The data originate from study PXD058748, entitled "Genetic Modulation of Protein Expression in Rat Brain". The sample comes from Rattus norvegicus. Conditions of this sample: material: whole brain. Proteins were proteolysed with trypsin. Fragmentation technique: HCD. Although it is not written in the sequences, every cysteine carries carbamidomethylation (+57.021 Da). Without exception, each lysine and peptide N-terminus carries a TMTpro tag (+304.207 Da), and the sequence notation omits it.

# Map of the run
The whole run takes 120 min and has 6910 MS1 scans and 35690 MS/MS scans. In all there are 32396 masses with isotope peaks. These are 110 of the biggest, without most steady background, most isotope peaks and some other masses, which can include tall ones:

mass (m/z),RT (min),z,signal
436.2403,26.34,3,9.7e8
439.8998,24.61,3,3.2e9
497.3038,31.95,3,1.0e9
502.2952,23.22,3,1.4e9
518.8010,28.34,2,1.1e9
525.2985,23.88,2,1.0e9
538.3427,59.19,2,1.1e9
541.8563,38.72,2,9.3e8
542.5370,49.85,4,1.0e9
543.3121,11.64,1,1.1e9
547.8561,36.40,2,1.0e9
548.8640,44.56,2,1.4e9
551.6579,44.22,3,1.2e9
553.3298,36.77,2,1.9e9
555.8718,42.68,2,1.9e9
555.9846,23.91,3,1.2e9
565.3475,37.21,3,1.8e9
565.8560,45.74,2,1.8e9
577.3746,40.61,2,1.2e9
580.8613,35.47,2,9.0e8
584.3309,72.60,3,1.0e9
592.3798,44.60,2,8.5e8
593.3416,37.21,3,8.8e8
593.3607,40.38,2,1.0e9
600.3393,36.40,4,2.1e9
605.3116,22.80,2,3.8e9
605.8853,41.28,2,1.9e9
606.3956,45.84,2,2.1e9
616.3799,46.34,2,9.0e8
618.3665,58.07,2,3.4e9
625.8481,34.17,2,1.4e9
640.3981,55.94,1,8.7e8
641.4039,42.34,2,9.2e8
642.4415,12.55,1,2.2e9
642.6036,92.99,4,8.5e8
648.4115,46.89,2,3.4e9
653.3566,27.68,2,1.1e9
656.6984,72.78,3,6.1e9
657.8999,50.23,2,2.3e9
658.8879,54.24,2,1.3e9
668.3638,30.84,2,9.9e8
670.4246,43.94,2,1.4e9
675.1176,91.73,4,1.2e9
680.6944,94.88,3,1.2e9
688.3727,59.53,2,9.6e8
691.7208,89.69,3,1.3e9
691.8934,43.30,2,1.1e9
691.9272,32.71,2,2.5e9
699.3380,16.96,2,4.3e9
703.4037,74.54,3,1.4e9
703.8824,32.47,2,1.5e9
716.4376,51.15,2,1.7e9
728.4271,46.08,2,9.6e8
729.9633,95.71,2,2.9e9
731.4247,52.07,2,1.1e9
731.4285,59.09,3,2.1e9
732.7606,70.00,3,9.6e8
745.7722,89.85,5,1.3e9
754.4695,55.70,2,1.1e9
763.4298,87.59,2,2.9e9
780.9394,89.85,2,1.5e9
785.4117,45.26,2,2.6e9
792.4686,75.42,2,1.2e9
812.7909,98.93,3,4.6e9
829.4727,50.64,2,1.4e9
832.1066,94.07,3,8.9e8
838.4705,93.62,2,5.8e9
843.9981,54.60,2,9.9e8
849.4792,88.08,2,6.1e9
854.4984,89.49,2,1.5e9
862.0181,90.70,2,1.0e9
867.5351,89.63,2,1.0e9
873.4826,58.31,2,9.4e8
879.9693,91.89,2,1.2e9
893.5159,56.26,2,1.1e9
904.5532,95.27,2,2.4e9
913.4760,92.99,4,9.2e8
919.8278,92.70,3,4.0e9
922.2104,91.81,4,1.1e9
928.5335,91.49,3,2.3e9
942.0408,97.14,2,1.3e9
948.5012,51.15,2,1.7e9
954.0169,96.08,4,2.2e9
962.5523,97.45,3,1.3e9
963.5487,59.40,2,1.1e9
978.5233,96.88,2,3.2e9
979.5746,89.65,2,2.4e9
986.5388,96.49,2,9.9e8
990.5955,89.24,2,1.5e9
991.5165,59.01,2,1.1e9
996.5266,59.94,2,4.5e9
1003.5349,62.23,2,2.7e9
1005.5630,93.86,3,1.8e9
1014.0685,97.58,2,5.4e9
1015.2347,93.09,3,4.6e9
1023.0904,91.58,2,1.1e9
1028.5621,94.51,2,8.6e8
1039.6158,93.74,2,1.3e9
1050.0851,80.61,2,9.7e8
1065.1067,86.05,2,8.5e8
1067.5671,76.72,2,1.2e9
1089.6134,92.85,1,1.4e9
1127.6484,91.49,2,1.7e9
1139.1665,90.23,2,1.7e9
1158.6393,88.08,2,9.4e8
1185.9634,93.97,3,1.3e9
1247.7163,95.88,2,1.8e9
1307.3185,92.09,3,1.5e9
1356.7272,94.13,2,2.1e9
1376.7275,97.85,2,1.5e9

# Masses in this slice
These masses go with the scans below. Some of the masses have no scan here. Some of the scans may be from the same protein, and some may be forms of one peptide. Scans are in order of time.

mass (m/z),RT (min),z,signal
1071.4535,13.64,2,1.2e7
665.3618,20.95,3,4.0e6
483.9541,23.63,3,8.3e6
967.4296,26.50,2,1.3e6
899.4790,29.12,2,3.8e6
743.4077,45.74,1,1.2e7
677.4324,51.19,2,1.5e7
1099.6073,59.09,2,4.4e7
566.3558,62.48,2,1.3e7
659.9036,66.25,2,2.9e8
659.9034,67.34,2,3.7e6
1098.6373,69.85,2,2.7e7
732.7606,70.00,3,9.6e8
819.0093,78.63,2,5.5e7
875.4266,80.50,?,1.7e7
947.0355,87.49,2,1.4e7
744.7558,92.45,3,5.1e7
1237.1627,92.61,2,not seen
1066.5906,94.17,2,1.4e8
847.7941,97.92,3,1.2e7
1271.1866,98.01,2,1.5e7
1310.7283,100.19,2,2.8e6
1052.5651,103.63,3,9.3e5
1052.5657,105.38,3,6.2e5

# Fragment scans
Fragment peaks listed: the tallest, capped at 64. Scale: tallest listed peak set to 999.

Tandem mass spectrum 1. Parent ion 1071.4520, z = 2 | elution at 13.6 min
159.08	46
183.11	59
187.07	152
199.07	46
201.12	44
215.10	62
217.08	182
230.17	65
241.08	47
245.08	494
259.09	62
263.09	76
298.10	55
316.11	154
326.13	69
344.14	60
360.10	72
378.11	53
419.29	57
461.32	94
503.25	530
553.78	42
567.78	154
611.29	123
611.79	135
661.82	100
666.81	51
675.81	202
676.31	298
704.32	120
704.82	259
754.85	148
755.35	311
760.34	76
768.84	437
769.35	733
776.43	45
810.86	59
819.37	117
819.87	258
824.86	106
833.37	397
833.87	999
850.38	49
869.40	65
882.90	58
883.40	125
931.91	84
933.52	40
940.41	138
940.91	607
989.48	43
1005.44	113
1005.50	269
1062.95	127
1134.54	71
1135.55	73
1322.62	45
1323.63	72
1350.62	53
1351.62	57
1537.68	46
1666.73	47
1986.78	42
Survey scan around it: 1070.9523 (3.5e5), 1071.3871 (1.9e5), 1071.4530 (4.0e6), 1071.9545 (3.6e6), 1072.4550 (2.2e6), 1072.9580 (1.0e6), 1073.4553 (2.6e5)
Peak labels: 263.09 = y2 +ED, 378.11 = y3 +D, 461.32 = b1 +R, 776.43 = b6, 1005.50 = b9 +GGD, 503.25 = b9 2+, 1134.54 = b10 +E, 567.78 = b10 2+, 611.29 = b11 2+ +S, 1350.62 = b12 +E, 675.81 = b12 2+, 704.32 = b13 2+ +G, 768.84 = b14 2+ +E, 833.37 = b15 2+ +E, 882.90 = b16 2+ +V, 940.41 = b17 2+ +D, 245.08 = y2-H2O, 360.10 = y3-H2O, 666.81 = b12-H2O 2+, 1322.62 = a12, 1062.95 = precursor-NH3 2+, 298.10 = internal EGE-H2O, 316.11 = internal EGE, 326.13 = internal EVD-H2O, 344.14 = internal EVD, 611.79 = b11 2+ isotope, 676.31 = b12 2+ isotope, 769.35 = b14 2+ isotope, 1135.55 = b10 isotope, 1323.63 = a12 isotope, 1351.62 = b12 isotope
Call: RGGGSGGGDESEGEEVDED - firm

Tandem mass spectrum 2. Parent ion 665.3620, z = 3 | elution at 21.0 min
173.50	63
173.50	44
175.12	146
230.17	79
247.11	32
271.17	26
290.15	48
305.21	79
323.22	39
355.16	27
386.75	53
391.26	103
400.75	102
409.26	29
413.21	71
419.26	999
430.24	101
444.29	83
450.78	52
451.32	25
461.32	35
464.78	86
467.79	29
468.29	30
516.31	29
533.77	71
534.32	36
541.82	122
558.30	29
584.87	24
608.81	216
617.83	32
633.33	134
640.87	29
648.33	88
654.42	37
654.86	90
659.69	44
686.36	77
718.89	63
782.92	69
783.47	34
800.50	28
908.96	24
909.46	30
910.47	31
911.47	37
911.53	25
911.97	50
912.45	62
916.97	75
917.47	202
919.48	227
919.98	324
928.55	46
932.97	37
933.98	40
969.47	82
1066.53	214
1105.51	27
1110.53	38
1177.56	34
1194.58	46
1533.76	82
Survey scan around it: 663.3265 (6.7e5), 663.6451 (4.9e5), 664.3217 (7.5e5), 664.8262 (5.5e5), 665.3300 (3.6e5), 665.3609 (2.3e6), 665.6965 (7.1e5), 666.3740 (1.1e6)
Peak labels: 175.12 = y1 +R, 430.24 = y4 +PSA, 558.30 = y5 +Q, 686.36 = y6 +Q, 912.45 = y8 +PE, 969.47 = y9 +G, 1066.53 = y10 +P, 533.77 = y10 2+, 1194.58 = y11 +Q, 1533.76 = y14 +PLE, 461.32 = b1 +R, 800.50 = b4 +PLE, 400.75 = b4 2+, 928.55 = b5 +Q, 464.78 = b5 2+, 541.82 = b7 2+ +PG, 654.86 = b9 2+ +PE, 718.89 = b10 2+ +Q, 782.92 = b11 2+ +Q, 413.21 = y4-NH3, 1177.56 = y11-NH3, 271.17 = b2-NH3 2+, 654.42 = b3-NH3, 783.47 = b4-NH3, 911.53 = b5-NH3, 659.69 = precursor-NH3 3+, 355.16 = internal EQP, 305.21 = intact tag
Call: RPLEQPGPEQQPSAR - firm

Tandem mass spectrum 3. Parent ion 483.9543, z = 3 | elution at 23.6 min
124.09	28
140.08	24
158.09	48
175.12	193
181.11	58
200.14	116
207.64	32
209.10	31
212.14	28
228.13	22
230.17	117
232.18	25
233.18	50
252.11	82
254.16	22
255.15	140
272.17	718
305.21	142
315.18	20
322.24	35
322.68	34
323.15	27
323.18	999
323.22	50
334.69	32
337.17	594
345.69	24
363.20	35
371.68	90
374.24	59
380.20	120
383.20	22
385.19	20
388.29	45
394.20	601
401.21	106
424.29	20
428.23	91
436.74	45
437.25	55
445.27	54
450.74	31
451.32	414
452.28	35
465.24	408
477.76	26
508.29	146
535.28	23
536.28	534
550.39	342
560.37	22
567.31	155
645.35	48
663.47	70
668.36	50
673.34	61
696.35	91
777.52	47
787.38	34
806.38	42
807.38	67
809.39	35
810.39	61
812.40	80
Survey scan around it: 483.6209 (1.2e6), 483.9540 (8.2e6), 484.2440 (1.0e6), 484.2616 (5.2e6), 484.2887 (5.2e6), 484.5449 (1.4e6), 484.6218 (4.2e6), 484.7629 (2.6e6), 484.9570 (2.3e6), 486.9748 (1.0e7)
Peak labels: 451.32 = y1 +K, 550.39 = y2 +V, 663.47 = y3 +I, 777.52 = y4 +N, 465.24 = b1 +C, 536.28 = b2 +A, 673.34 = b3 +H, 337.17 = b3 2+, 787.38 = b4 +N, 394.20 = b4 2+, 450.74 = b5 2+ +I, 385.19 = b4-H2O 2+, 437.25 = a1, 508.29 = a2, 645.35 = a3, 181.11 = internal AH-CO, 200.14 = internal NI-CO, 209.10 = internal AH, 228.13 = internal NI, 252.11 = internal HN, 323.15 = internal AHN, 305.21 = intact tag
Call: CAHNIVK - firm

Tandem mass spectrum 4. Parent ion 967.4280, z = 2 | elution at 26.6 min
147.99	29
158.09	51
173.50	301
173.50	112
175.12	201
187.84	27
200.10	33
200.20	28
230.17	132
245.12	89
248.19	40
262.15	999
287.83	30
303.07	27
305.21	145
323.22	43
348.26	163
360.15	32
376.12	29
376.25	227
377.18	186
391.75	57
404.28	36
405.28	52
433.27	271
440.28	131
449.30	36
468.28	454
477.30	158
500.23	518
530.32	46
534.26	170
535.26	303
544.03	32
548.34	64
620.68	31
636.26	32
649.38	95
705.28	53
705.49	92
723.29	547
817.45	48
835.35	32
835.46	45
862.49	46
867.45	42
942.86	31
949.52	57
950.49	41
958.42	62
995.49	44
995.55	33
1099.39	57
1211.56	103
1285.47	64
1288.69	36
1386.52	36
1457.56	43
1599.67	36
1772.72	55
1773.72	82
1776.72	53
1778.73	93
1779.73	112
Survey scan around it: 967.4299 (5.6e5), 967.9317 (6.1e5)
Peak labels: 175.12 = y1 +R, 262.15 = y2 +S, 377.18 = y3 +D, 636.26 = y6 +GSD, 723.29 = y7 +S, 1099.39 = y10 +CTD, 1285.47 = y11 +W, 1386.52 = y12 +T, 1457.56 = y13 +A, 376.25 = b1 +A, 477.30 = b2 +T, 548.34 = b3 +A, 649.38 = b4 +T, 835.46 = b5 +W, 995.49 = b6 +C, 1211.56 = b8 +TD, 158.09 = y1-NH3, 245.12 = y2-NH3, 360.15 = y3-NH3, 705.28 = y7-H2O, 530.32 = b3-H2O, 817.45 = b5-H2O, 348.26 = a1, 449.30 = a2, 958.42 = precursor-H2O 2+, 305.21 = intact tag
Call: ATATWCTDSGSDDSR - firm

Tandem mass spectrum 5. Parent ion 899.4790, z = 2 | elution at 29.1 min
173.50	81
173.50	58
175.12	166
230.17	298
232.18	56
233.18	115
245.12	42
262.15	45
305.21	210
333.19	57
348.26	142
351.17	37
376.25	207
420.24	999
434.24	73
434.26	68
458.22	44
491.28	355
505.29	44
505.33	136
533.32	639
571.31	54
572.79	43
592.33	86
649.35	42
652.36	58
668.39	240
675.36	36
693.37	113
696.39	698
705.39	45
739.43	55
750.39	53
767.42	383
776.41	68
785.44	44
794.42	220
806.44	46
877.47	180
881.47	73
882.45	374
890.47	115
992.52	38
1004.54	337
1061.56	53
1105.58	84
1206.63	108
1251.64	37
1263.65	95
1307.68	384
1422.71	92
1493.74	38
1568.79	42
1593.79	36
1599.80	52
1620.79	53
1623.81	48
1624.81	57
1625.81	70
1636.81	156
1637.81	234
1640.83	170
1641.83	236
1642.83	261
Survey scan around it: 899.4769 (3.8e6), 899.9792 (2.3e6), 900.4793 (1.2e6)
Peak labels: 175.12 = y1 +R, 262.15 = y2 +S, 333.19 = y3 +A, 434.24 = y4 +T, 705.39 = y7 +SAI, 806.44 = y8 +T, 1004.54 = y10 +PT, 1105.58 = y11 +T, 1206.63 = y12 +T, 1307.68 = y13 +T, 1422.71 = y14 +D, 376.25 = b1 +A, 491.28 = b2 +D, 592.33 = b3 +T, 693.37 = b4 +T, 794.42 = b5 +T, 992.52 = b7 +PT, 1251.64 = b10 +TSA, 245.12 = y2-NH3, 675.36 = b4-H2O, 776.41 = b5-H2O, 348.26 = a1, 890.47 = precursor-H2O 2+, 458.22 = internal PTTSA, 571.31 = internal PTTSAI, 305.21 = intact tag
Call: ADTTTPTTSAITASR - firm

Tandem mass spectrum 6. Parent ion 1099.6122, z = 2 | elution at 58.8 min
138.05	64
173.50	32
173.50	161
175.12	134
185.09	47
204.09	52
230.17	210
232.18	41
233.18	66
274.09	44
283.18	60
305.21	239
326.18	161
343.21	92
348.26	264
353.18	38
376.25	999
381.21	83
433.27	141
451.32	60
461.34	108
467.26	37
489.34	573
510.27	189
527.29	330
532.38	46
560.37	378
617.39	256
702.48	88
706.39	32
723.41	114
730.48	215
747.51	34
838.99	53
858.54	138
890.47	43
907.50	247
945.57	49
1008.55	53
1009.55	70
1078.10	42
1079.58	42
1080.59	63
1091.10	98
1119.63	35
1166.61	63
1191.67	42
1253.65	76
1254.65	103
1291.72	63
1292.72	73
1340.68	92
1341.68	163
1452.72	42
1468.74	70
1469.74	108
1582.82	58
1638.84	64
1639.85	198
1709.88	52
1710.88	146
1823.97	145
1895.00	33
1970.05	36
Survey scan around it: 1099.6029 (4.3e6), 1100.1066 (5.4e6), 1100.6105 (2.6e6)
Peak labels: 175.12 = y1 +R, 343.21 = y3 +PA, 527.29 = y5 +PS, 723.41 = y7 +PV, 907.50 = y9 +PS, 1008.55 = y10 +T, 1079.58 = y11 +A, 1166.61 = y12 +S, 1253.65 = y13 +S, 1340.68 = y14 +S, 1468.74 = y15 +Q, 1638.84 = y17 +GL, 1709.88 = y18 +A, 376.25 = b1 +A, 489.34 = b2 +L, 560.37 = b3 +A, 617.39 = b4 +G, 730.48 = b5 +L, 858.54 = b6 +Q, 945.57 = b7 +S, 1119.63 = b9 +SS, 1291.72 = b11 +AT, 326.18 = y3-NH3, 510.27 = y5-NH3, 706.39 = y7-NH3, 890.47 = y9-NH3, 348.26 = a1, 461.34 = a2, 532.38 = a3, 702.48 = a5, 1091.10 = precursor-NH3 2+, 185.09 = internal PS, 353.18 = internal PSPA, 381.21 = internal PSPV, 305.21 = intact tag, 1254.65 = y13 isotope, 1292.72 = b11 isotope, 1469.74 = y15 isotope
Call: ALAGLQSSSATPSPVPSPAR - firm

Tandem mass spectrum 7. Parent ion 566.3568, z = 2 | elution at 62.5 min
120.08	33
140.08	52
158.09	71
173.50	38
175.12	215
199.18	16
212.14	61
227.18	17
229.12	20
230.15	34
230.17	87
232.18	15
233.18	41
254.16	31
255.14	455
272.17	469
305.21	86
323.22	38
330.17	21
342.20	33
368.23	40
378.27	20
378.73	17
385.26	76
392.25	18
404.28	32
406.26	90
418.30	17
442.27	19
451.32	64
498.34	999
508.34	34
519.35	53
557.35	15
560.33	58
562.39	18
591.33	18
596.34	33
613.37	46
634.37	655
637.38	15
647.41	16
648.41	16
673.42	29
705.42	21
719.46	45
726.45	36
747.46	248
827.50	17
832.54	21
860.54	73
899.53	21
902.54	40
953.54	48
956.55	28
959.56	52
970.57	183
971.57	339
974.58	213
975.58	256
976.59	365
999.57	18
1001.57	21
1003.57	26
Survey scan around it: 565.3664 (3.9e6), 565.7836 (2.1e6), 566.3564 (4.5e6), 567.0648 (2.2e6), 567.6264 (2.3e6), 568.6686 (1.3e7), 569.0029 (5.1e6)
Peak labels: 175.12 = y1 +R, 272.17 = y2 +P, 385.26 = y3 +I, 498.34 = y4 +I, 613.37 = y5 +D, 726.45 = y6 +L, 406.26 = b1 +T, 519.35 = b2 +L, 634.37 = b3 +D, 747.46 = b4 +I, 860.54 = b5 +I, 158.09 = y1-NH3, 254.16 = y2-H2O, 255.14 = y2-NH3, 368.23 = y3-NH3, 596.34 = y5-NH3, 378.27 = a1, 719.46 = a4, 832.54 = a5, 557.35 = precursor-H2O 2+, 199.18 = internal II-CO, 227.18 = internal II, 229.12 = internal LD, 342.20 = internal LDI, 305.21 = intact tag
Call: TLDIIPR - good

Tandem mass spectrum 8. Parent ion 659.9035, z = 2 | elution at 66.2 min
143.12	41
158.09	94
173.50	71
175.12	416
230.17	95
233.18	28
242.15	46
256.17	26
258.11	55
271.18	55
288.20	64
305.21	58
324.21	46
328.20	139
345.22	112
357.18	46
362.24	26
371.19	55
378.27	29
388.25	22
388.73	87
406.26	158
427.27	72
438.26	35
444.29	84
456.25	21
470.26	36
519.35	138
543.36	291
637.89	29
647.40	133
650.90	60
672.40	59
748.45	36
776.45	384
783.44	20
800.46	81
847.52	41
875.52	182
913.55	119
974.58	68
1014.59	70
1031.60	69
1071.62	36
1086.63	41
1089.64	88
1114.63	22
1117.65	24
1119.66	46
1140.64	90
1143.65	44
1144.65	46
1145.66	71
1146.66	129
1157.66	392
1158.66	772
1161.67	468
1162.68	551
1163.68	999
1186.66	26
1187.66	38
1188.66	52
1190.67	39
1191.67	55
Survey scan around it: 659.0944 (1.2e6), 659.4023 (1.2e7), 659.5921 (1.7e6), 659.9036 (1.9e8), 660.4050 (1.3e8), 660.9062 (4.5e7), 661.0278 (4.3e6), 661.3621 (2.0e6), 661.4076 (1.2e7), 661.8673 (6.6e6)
Peak labels: 175.12 = y1 +R, 288.20 = y2 +L, 672.40 = y6, 800.46 = y7 +Q, 913.55 = y8 +I, 406.26 = b1 +T, 519.35 = b2 +I, 647.40 = b3 +Q, 1031.60 = b7, 158.09 = y1-NH3, 271.18 = y2-NH3, 783.44 = y7-NH3, 378.27 = a1, 650.90 = precursor-H2O 2+, 256.17 = internal LAA, 305.21 = intact tag
Call: TIQLAAELR - fair

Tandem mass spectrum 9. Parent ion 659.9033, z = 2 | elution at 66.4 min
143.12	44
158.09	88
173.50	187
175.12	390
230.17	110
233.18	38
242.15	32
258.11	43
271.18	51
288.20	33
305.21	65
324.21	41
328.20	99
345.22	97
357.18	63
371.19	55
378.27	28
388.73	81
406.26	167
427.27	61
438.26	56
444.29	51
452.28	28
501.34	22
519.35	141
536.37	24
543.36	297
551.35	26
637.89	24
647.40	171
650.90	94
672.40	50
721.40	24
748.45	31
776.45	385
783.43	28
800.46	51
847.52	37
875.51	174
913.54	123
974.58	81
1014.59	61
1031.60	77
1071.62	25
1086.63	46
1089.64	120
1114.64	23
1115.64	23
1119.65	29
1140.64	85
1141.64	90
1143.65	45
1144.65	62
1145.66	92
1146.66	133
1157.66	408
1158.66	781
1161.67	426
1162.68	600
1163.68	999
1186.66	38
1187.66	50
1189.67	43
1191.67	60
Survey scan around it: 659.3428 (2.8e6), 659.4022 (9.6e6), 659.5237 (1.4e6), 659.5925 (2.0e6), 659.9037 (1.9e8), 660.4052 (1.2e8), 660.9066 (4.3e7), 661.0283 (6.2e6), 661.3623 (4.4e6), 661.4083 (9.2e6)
Peak labels: 175.12 = y1 +R, 288.20 = y2 +L, 672.40 = y6, 800.46 = y7 +Q, 913.54 = y8 +I, 406.26 = b1 +T, 519.35 = b2 +I, 647.40 = b3 +Q, 1031.60 = b7, 158.09 = y1-NH3, 271.18 = y2-NH3, 783.43 = y7-NH3, 501.34 = b2-H2O, 378.27 = a1, 650.90 = precursor-H2O 2+, 305.21 = intact tag
Call: TIQLAAELR - fair

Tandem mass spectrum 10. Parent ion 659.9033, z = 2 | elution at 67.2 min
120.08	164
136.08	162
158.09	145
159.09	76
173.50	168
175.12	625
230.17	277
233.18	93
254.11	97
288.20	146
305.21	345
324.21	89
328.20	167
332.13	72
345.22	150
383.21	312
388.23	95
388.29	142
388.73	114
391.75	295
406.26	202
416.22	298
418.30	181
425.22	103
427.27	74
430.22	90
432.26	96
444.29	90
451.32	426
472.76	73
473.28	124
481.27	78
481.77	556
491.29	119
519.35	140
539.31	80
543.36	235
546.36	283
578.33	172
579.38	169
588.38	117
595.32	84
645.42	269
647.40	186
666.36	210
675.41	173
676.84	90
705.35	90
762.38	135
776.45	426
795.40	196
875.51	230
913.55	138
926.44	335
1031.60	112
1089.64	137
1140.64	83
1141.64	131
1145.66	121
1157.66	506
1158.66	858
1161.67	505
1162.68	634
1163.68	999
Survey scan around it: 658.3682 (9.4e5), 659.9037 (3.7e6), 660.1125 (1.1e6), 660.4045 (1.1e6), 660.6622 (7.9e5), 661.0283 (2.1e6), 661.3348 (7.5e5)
Peak labels: 175.12 = y1 +R, 288.20 = y2 +L, 913.55 = y8, 406.26 = b1 +T, 519.35 = b2 +I, 647.40 = b3 +Q, 1031.60 = b7, 158.09 = y1-NH3, 305.21 = intact tag
Call: TIQLAAELR - tentative

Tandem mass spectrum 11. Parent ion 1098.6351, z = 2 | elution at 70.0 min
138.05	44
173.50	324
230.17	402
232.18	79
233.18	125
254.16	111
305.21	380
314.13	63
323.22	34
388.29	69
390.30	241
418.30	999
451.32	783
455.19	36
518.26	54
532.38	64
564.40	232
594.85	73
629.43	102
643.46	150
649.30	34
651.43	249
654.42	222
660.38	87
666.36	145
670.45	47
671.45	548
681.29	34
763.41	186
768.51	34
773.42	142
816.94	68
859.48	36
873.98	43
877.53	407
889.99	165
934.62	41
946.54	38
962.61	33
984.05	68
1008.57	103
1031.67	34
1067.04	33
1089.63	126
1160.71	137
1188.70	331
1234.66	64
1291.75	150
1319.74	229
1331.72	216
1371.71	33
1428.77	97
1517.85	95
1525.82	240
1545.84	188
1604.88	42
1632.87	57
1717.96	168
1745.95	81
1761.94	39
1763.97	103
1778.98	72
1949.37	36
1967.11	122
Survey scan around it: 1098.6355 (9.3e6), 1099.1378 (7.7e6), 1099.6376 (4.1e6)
Peak labels: 451.32 = y1 +K, 564.40 = y2 +L, 651.43 = y3 +S, 877.53 = y5 +PE, 1008.57 = y6 +M, 1234.66 = y8 +PE, 1331.72 = y9 +P, 666.36 = y9 2+, 1428.77 = y10 +P, 1525.82 = y11 +P, 763.41 = y11 2+, 1778.98 = y13 +PR, 889.99 = y13 2+, 418.30 = b1 +L, 671.45 = b3 +PR, 768.51 = b4 +P, 962.61 = b6 +PP, 1188.70 = b8 +PE, 594.85 = b8 2+, 1319.74 = b9 +M, 660.38 = b9 2+, 1545.84 = b11 +PE, 773.42 = b11 2+, 1632.87 = b12 +S, 816.94 = b12 2+, 1745.95 = b13 +L, 1761.94 = y13-NH3, 654.42 = b3-NH3, 390.30 = a1, 643.46 = a3, 934.62 = a6, 1160.71 = a8, 1291.75 = a9, 1517.85 = a11, 1604.88 = a12, 1717.96 = a13, 1089.63 = precursor-H2O 2+, 254.16 = internal PR, 314.13 = internal PES, 455.19 = internal PPEM, 518.26 = internal PPPPE, 649.30 = internal PPPPEM, 681.29 = internal PPEMPE, 305.21 = intact tag
Call: LPRPPPPEMPESLK - firm

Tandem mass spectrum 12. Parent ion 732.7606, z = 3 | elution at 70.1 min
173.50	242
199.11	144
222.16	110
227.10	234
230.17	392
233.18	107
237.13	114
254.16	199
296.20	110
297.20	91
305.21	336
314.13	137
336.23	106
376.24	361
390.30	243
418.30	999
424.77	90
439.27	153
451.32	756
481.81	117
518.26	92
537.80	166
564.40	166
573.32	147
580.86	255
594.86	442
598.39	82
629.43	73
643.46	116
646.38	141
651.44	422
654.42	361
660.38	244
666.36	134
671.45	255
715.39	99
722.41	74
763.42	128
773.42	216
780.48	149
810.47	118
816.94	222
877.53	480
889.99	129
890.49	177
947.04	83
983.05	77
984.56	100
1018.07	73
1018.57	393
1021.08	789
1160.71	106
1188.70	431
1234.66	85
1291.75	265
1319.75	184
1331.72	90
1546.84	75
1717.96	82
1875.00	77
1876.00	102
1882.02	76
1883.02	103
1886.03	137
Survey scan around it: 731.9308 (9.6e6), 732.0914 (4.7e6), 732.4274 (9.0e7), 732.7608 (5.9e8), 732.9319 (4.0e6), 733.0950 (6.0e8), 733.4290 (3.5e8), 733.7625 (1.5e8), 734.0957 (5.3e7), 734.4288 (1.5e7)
Same neutral mass as scan 11, in a different charge state and at about the same time. Shared peaks include scan 11's y2, y3, y5, y8, y9, y9 2+, y11 2+ and y13 2+.
Peak labels: 451.32 = y1 +K, 564.40 = y2 +L, 651.44 = y3 +S, 780.48 = y4 +E, 877.53 = y5 +P, 439.27 = y5 2+, 1234.66 = y8 +PEM, 1331.72 = y9 +P, 666.36 = y9 2+, 763.42 = y11 2+ +PP, 889.99 = y13 2+ +PR, 418.30 = b1 +L, 671.45 = b3 +PR, 336.23 = b3 2+, 481.81 = b6 2+ +PPP, 1188.70 = b8 +PE, 594.86 = b8 2+, 1319.75 = b9 +M, 660.38 = b9 2+, 773.42 = b11 2+ +PE, 816.94 = b12 2+ +S, 654.42 = b3-NH3, 376.24 = b4-NH3 2+, 424.77 = b5-NH3 2+, 390.30 = a1, 643.46 = a3, 1160.71 = a8, 1291.75 = a9, 199.11 = internal PE-CO, 227.10 = internal PE, 254.16 = internal PR, 314.13 = internal PES, 518.26 = internal PPPPE, 305.21 = intact tag, 890.49 = y13 2+ isotope
Call: LPRPPPPEMPESLK - firm

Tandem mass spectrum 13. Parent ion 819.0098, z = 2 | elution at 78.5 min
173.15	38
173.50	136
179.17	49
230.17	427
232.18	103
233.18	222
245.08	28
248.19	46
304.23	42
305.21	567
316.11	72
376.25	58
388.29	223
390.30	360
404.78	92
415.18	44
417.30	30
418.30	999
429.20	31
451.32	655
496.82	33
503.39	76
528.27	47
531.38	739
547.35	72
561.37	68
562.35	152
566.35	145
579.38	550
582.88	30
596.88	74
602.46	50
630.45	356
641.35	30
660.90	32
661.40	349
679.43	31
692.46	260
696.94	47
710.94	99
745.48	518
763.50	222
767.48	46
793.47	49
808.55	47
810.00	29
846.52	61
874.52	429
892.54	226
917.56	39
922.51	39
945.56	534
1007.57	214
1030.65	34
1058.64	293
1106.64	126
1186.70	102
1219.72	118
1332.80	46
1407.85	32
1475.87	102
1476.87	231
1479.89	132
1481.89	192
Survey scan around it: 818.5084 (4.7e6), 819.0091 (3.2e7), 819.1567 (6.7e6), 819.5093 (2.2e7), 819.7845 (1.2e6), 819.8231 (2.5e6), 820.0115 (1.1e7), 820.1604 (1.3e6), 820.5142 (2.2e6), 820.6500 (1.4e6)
Peak labels: 451.32 = y1 +K, 579.38 = y2 +Q, 692.46 = y3 +I, 763.50 = y4 +A, 892.54 = y5 +E, 1007.57 = y6 +D, 1106.64 = y7 +V, 1219.72 = y8 +L, 418.30 = b1 +L, 531.38 = b2 +L, 630.45 = b3 +V, 745.48 = b4 +D, 874.52 = b5 +E, 945.56 = b6 +A, 1058.64 = b7 +I, 1186.70 = b8 +Q, 561.37 = y2-H2O, 562.35 = y2-NH3, 390.30 = a1, 503.39 = a2, 602.46 = a3, 846.52 = a5, 917.56 = a6, 1030.65 = a7, 810.00 = precursor-H2O 2+, 245.08 = internal DE, 316.11 = internal DEA, 415.18 = internal VDEA, 429.20 = internal DEAI, 305.21 = intact tag
Call: LLVDEAIQK - firm

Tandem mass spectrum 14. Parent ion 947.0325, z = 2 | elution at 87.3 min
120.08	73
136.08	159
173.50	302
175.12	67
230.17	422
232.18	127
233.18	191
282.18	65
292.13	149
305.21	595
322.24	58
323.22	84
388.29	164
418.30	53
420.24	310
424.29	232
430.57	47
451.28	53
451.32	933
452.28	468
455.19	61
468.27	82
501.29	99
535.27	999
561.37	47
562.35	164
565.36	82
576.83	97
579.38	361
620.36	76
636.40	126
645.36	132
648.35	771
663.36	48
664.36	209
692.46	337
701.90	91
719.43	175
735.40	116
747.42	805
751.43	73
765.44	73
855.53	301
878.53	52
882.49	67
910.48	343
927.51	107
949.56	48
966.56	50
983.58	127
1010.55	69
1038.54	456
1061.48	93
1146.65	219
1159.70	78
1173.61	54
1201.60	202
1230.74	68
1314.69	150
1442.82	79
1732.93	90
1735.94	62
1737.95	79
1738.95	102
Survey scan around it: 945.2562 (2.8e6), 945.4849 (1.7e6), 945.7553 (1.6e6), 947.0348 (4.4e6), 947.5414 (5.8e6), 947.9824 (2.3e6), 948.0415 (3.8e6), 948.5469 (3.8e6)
Peak labels: 451.32 = y1 +K, 579.38 = y2 +Q, 692.46 = y3 +L, 855.53 = y4 +Y, 983.58 = y5 +Q, 1146.65 = y6 +Y, 420.24 = b1 +D, 535.27 = b2 +D, 648.35 = b3 +L, 747.42 = b4 +V, 910.48 = b5 +Y, 1038.54 = b6 +Q, 1201.60 = b7 +Y, 1314.69 = b8 +L, 561.37 = y2-H2O, 562.35 = y2-NH3, 966.56 = y5-NH3, 620.36 = a3, 719.43 = a4, 882.49 = a5, 1010.55 = a6, 1173.61 = a7, 292.13 = internal YQ, 455.19 = internal YQY, 136.08 = immonium Y, 305.21 = intact tag
Call: DDLVYQYLQK - firm

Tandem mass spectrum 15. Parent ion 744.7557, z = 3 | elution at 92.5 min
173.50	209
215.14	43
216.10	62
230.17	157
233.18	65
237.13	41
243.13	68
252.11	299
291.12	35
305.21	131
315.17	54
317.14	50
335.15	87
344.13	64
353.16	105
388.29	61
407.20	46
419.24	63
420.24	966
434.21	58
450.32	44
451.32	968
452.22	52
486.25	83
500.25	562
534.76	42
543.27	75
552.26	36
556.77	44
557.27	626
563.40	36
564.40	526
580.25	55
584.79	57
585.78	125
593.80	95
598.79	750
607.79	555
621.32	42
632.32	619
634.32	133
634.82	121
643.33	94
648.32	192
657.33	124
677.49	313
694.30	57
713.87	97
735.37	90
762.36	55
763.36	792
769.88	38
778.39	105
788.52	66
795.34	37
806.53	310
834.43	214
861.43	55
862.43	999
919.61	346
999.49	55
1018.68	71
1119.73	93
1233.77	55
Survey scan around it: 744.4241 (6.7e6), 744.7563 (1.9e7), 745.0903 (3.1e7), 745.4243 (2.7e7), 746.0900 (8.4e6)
Peak labels: 451.32 = y1 +K, 564.40 = y2 +I, 677.49 = y3 +L, 806.53 = y4 +E, 919.61 = y5 +L, 1018.68 = y6 +V, 1119.73 = y7 +T, 1233.77 = y8 +N, 420.24 = b1 +D, 632.32 = b3 +PD, 763.36 = b4 +M, 862.43 = b5 +V, 999.49 = b6 +H, 500.25 = b6 2+, 557.27 = b7 2+ +N, 607.79 = b8 2+ +T, 657.33 = b9 2+ +V, 713.87 = b10 2+ +L, 778.39 = b11 2+ +E, 788.52 = y4-H2O, 598.79 = b8-H2O 2+, 648.32 = b9-H2O 2+, 769.88 = b11-NH3 2+, 735.37 = a4, 834.43 = a5, 215.14 = internal LE-CO, 216.10 = internal NT, 237.13 = internal VH, 243.13 = internal LE, 252.11 = internal HN, 315.17 = internal NTV, 335.15 = internal HNT-H2O, 344.13 = internal PDM, 353.16 = internal HNT, 452.22 = internal VHNT, 580.25 = internal PDMVH, 694.30 = internal PDMVHN, 305.21 = intact tag
Call: DPDMVHNTVLELIK - firm

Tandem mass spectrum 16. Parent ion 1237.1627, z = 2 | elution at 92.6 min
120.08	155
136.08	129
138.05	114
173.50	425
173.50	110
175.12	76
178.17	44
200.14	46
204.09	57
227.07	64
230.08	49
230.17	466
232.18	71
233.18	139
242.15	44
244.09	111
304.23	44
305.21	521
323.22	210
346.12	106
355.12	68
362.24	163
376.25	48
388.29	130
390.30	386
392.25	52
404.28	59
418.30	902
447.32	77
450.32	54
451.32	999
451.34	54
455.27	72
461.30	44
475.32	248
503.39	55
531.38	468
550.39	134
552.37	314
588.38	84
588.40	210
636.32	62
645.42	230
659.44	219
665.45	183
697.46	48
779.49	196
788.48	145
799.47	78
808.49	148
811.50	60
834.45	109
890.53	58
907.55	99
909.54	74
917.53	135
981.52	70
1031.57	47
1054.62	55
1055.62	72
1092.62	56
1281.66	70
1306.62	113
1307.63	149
Peak labels: 451.32 = y1 +K, 552.37 = y2 +T, 665.45 = y3 +L, 779.49 = y4 +N, 907.55 = y5 +Q, 1054.62 = y6 +F, 418.30 = b1 +L, 531.38 = b2 +L, 659.44 = b3 +Q, 788.48 = b4 +E, 917.53 = b5 +E, 1031.57 = b6 +N, 1306.62 = b8 +CD, 890.53 = y5-NH3, 390.30 = a1, 503.39 = a2, 242.15 = internal LQ, 244.09 = internal EN, 120.08 = immonium F, 305.21 = intact tag, 1055.62 = y6 isotope, 1307.63 = b8 isotope
Call: LLQEENCDIFQNLTK - firm

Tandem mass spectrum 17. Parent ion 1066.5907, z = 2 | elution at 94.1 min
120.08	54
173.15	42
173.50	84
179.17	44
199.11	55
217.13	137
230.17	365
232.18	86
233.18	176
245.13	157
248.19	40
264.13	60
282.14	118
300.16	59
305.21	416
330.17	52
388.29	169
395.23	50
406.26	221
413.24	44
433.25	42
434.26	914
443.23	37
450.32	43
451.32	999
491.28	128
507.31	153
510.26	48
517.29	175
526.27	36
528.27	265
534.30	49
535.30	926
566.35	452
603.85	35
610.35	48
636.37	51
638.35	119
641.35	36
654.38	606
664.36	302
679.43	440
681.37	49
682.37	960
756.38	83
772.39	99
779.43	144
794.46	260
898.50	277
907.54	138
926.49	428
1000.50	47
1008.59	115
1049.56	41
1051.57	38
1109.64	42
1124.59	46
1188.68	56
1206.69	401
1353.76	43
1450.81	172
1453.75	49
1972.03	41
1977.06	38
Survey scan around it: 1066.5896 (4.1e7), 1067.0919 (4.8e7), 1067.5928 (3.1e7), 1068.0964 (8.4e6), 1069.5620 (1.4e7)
Peak labels: 451.32 = y1 +K, 566.35 = y2 +D, 679.43 = y3 +I, 794.46 = y4 +D, 907.54 = y5 +L, 1008.59 = y6 +T, 1109.64 = y7 +T, 1206.69 = y8 +P, 603.85 = y8 2+, 1353.76 = y9 +F, 1450.81 = y10 +P, 434.26 = b1 +E, 535.30 = b2 +T, 682.37 = b3 +F, 779.43 = b4 +P, 926.49 = b5 +F, 1124.59 = b7 +PT, 1453.75 = b10 +TLD, 1188.68 = y8-H2O, 517.29 = b2-H2O, 664.36 = b3-H2O, 406.26 = a1, 507.31 = a2, 654.38 = a3, 898.50 = a5, 199.11 = internal PT, 217.13 = internal FP-CO, 245.13 = internal FP, 282.14 = internal PTT-H2O, 300.16 = internal PTT, 330.17 = internal TLD, 413.24 = internal PTTL, 443.23 = internal PFPT, 528.27 = internal PTTLD, 641.35 = internal PTTLDI, 120.08 = immonium F, 305.21 = intact tag
Call: ETFPFPTTLDIDK - firm

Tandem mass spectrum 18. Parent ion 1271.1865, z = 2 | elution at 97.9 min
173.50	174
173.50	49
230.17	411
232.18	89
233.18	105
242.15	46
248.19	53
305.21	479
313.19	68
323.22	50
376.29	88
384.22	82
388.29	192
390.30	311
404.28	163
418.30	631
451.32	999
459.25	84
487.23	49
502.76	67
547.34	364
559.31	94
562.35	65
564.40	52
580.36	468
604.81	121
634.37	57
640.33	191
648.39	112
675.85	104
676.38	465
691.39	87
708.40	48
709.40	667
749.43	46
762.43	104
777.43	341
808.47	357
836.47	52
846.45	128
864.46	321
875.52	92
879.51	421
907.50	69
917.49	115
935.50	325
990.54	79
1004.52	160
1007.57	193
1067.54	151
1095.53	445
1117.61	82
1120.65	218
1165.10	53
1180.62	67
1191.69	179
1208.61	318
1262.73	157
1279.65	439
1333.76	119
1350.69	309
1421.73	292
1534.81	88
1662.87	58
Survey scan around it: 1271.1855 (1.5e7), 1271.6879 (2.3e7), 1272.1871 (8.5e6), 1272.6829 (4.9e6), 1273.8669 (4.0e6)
Peak labels: 451.32 = y1 +K, 580.36 = y2 +E, 709.40 = y3 +E, 808.47 = y4 +V, 879.51 = y5 +A, 1007.57 = y6 +Q, 1120.65 = y7 +L, 1191.69 = y8 +A, 1262.73 = y9 +A, 1333.76 = y10 +A, 418.30 = b1 +L, 547.34 = b2 +E, 676.38 = b3 +E, 777.43 = b4 +T, 864.46 = b5 +S, 935.50 = b6 +A, 1095.53 = b7 +C, 1208.61 = b8 +L, 1279.65 = b9 +A, 1350.69 = b10 +A, 1421.73 = b11 +A, 1534.81 = b12 +L, 1662.87 = b13 +Q, 562.35 = y2-H2O, 691.39 = y3-H2O, 990.54 = y6-NH3, 846.45 = b5-H2O, 917.49 = b6-H2O, 390.30 = a1, 648.39 = a3, 749.43 = a4, 836.47 = a5, 907.50 = a6, 1067.54 = a7, 1180.62 = a8, 242.15 = internal LQ, 313.19 = internal ALQ, 384.22 = internal AALQ, 305.21 = intact tag
Call: LEETSACLAAALQAVEEK - firm

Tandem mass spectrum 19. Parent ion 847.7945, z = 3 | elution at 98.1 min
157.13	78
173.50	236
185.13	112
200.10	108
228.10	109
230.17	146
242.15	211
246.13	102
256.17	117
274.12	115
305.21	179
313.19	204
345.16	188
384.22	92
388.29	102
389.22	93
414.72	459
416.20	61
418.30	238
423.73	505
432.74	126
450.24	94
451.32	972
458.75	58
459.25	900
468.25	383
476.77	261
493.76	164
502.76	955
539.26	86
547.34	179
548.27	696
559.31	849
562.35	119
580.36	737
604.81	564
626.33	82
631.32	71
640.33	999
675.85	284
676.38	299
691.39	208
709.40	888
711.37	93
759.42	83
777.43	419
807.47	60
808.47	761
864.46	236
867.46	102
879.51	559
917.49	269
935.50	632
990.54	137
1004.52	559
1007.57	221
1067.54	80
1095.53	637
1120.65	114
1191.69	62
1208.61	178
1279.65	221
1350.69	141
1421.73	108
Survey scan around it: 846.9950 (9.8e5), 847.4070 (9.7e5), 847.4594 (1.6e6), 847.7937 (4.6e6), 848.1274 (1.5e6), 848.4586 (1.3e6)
The same neutral mass as scan 18, in a different charge state and at about the same time. Recurring here: scan 18's y1, y2, y3, y4, y5, y6, y7 and y8.
Peak labels: 451.32 = y1 +K, 580.36 = y2 +E, 709.40 = y3 +E, 808.47 = y4 +V, 879.51 = y5 +A, 1007.57 = y6 +Q, 1120.65 = y7 +L, 1191.69 = y8 +A, 418.30 = b1 +L, 547.34 = b2 +E, 676.38 = b3 +E, 777.43 = b4 +T, 864.46 = b5 +S, 935.50 = b6 +A, 1095.53 = b7 +C, 1208.61 = b8 +L, 1279.65 = b9 +A, 1350.69 = b10 +A, 1421.73 = b11 +A, 562.35 = y2-H2O, 691.39 = y3-H2O, 990.54 = y6-NH3, 759.42 = b4-H2O, 917.49 = b6-H2O, 1067.54 = a7, 157.13 = internal LA-CO, 185.13 = internal LA, 200.10 = internal QA, 242.15 = internal LQ, 246.13 = internal CL-CO, 256.17 = internal LAA, 274.12 = internal CL, 313.19 = internal ALQ, 345.16 = internal ACL, 384.22 = internal AALQ, 416.20 = internal ACLA, 305.21 = intact tag
Call: LEETSACLAAALQAVEEK - firm

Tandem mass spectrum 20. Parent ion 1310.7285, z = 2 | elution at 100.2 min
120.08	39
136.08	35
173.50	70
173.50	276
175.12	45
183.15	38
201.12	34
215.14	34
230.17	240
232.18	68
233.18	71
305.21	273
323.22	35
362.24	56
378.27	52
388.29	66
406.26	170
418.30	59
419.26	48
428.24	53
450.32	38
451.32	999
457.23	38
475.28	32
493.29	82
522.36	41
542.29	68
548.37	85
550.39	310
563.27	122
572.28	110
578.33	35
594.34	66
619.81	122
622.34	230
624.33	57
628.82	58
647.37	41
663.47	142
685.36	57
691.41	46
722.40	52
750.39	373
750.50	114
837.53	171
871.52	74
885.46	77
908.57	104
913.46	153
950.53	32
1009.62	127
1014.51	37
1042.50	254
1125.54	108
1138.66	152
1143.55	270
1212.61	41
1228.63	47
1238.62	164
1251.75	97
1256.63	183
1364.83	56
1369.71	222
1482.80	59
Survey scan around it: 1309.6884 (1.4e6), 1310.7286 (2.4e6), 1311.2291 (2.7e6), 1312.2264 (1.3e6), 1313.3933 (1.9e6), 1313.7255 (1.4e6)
Peak labels: 451.32 = y1 +K, 550.39 = y2 +V, 663.47 = y3 +L, 750.50 = y4 +S, 837.53 = y5 +S, 908.57 = y6 +A, 1009.62 = y7 +T, 1138.66 = y8 +E, 1251.75 = y9 +I, 1364.83 = y10 +L, 406.26 = b1 +T, 493.29 = b2 +S, 622.34 = b3 +E, 750.39 = b4 +Q, 913.46 = b5 +Y, 1042.50 = b6 +E, 1143.55 = b7 +T, 1256.63 = b8 +L, 1369.71 = b9 +L, 1482.80 = b10 +I, 475.28 = b2-H2O, 1125.54 = b7-H2O, 1238.62 = b8-H2O, 378.27 = a1, 594.34 = a3, 722.40 = a4, 885.46 = a5, 1014.51 = a6, 1228.63 = a8, 201.12 = internal SL, 215.14 = internal TL, 136.08 = immonium Y, 305.21 = intact tag
Call: TSEQYETLLIETASSLVK - firm

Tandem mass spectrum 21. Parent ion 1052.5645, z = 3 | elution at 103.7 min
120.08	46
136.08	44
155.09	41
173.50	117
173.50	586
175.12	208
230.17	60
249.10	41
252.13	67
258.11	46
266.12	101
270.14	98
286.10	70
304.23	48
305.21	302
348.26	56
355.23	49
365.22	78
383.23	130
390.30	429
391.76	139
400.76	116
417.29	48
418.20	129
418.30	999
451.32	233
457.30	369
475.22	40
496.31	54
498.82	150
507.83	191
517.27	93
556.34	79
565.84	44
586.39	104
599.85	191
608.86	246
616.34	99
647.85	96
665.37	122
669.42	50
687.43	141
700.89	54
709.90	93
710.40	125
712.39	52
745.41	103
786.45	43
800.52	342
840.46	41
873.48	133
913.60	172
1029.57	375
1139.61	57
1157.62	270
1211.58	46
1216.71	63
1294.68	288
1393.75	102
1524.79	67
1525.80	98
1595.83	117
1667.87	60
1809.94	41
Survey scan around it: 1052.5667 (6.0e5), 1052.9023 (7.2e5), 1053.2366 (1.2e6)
Peak labels: 175.12 = y1 +R, 418.20 = y4 +GAD, 517.27 = y5 +V, 616.34 = y6 +V, 786.45 = y8 +AV, 873.48 = y9 +S, 1029.57 = y11 +GV, 1157.62 = y12 +Q, 1294.68 = y13 +H, 647.85 = y13 2+, 1393.75 = y14 +V, 1524.79 = y15 +M, 1595.83 = y16 +A, 418.30 = b1 +I, 586.39 = b3 +PA, 687.43 = b4 +T, 800.52 = b5 +L, 913.60 = b6 +I, 1216.71 = b9 +TDS, 1139.61 = y12-H2O, 669.42 = b4-H2O, 390.30 = a1, 252.13 = internal PAT-H2O, 266.12 = internal HQ, 270.14 = internal PAT, 355.23 = internal VVVG, 383.23 = internal PATL, 496.31 = internal PATLI, 305.21 = intact tag, 1525.80 = y15 isotope
Call: IPATLITDSMAAAAMVHQGVSAVVVGADR - firm

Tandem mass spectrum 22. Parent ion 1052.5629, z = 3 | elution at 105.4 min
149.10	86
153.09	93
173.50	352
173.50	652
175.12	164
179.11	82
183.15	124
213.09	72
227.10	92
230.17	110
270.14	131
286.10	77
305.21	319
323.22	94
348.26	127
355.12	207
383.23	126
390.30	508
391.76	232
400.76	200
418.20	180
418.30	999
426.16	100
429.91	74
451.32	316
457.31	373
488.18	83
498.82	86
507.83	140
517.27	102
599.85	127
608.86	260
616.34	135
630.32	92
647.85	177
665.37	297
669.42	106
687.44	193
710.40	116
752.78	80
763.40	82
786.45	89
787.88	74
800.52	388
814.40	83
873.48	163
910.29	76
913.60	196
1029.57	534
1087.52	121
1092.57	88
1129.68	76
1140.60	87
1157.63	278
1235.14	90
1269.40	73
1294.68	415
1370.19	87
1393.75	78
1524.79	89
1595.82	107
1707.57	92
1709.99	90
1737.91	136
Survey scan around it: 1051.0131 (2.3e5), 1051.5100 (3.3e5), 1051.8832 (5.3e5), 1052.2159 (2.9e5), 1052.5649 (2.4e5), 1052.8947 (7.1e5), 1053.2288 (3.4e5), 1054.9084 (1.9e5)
The same precursor as scan 21, but 2 min later. Recurring here: that scan's y9, y11, y12, y13, y13 2+, y14, y15 and y16.
Peak labels: 175.12 = y1 +R, 418.20 = y4 +GAD, 517.27 = y5 +V, 616.34 = y6 +V, 786.45 = y8 +AV, 873.48 = y9 +S, 1029.57 = y11 +GV, 1157.63 = y12 +Q, 1294.68 = y13 +H, 647.85 = y13 2+, 1393.75 = y14 +V, 1524.79 = y15 +M, 1595.82 = y16 +A, 1737.91 = y18 +AA, 1235.14 = y25 2+, 418.30 = b1 +I, 687.44 = b4 +PAT, 800.52 = b5 +L, 913.60 = b6 +I, 1129.68 = b8 +TD, 1092.57 = b19 2+, 1140.60 = y12-NH3, 669.42 = b4-H2O, 390.30 = a1, 270.14 = internal PAT, 383.23 = internal PATL, 305.21 = intact tag
Call: IPATLITDSMAAAAMVHQGVSAVVVGADR - firm

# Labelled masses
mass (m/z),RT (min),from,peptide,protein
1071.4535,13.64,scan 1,RGGGSGGGDESEGEEVDED,Purb
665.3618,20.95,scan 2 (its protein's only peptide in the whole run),RPLEQPGPEQQPSAR,Sorbs3 (rests on one peptide)
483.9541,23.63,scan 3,CAHNIVK,Wdfy3
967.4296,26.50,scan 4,ATATWCTDSGSDDSR,Wdfy3
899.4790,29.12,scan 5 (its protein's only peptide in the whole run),ADTTTPTTSAITASR,Brd3 (rests on one peptide)
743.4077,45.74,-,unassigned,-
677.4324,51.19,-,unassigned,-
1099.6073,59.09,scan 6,ALAGLQSSSATPSPVPSPAR,Caskin1
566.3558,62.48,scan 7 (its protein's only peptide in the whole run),TLDIIPR,Ppat (rests on one peptide)
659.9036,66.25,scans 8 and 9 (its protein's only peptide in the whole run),TIQLAAELR (uncertain),"Sh2d3c, if the peptide is right (rests on one peptide)"
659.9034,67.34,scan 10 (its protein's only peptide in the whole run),TIQLAAELR (uncertain),"Sh2d3c, if the peptide is right (rests on one peptide)"
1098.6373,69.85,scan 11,LPRPPPPEMPESLK,Slc25a3
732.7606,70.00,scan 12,LPRPPPPEMPESLK,Slc25a3
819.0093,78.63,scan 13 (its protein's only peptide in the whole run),LLVDEAIQK,Sars1 (rests on one peptide)
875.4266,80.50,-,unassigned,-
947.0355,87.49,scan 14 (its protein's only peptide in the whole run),DDLVYQYLQK,Nhlrc2 (rests on one peptide)
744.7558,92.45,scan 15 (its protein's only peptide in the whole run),DPDMVHNTVLELIK,Decr1 (rests on one peptide)
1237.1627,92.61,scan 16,LLQEENCDIFQNLTK,Pde4d
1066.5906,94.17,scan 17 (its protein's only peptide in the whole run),ETFPFPTTLDIDK,C9h2orf88 (rests on one peptide)
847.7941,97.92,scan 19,LEETSACLAAALQAVEEK,Caskin1
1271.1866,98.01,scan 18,LEETSACLAAALQAVEEK,Caskin1
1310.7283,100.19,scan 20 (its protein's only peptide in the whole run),TSEQYETLLIETASSLVK,Akap5 (rests on one peptide)
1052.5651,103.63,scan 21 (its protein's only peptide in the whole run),IPATLITDSMAAAAMVHQGVSAVVVGADR,Mri1 (rests on one peptide)
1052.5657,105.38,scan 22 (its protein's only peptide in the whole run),IPATLITDSMAAAAMVHQGVSAVVVGADR,Mri1 (rests on one peptide)

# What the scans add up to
- Scans 3 and 4: 2 peptides of WD repeat and FYVE domain-containing protein 3 (Wdfy3, A0A8I6A7K7). These scans cover residues 575-581 and 3319-3333 of its 3525 residues.
- Scans 6, 18 and 19: 2 peptides of Caskin-1 (Caskin1, Q8VHK2). These scans cover residues 1287-1306 and 1371-1388 of its 1430 residues.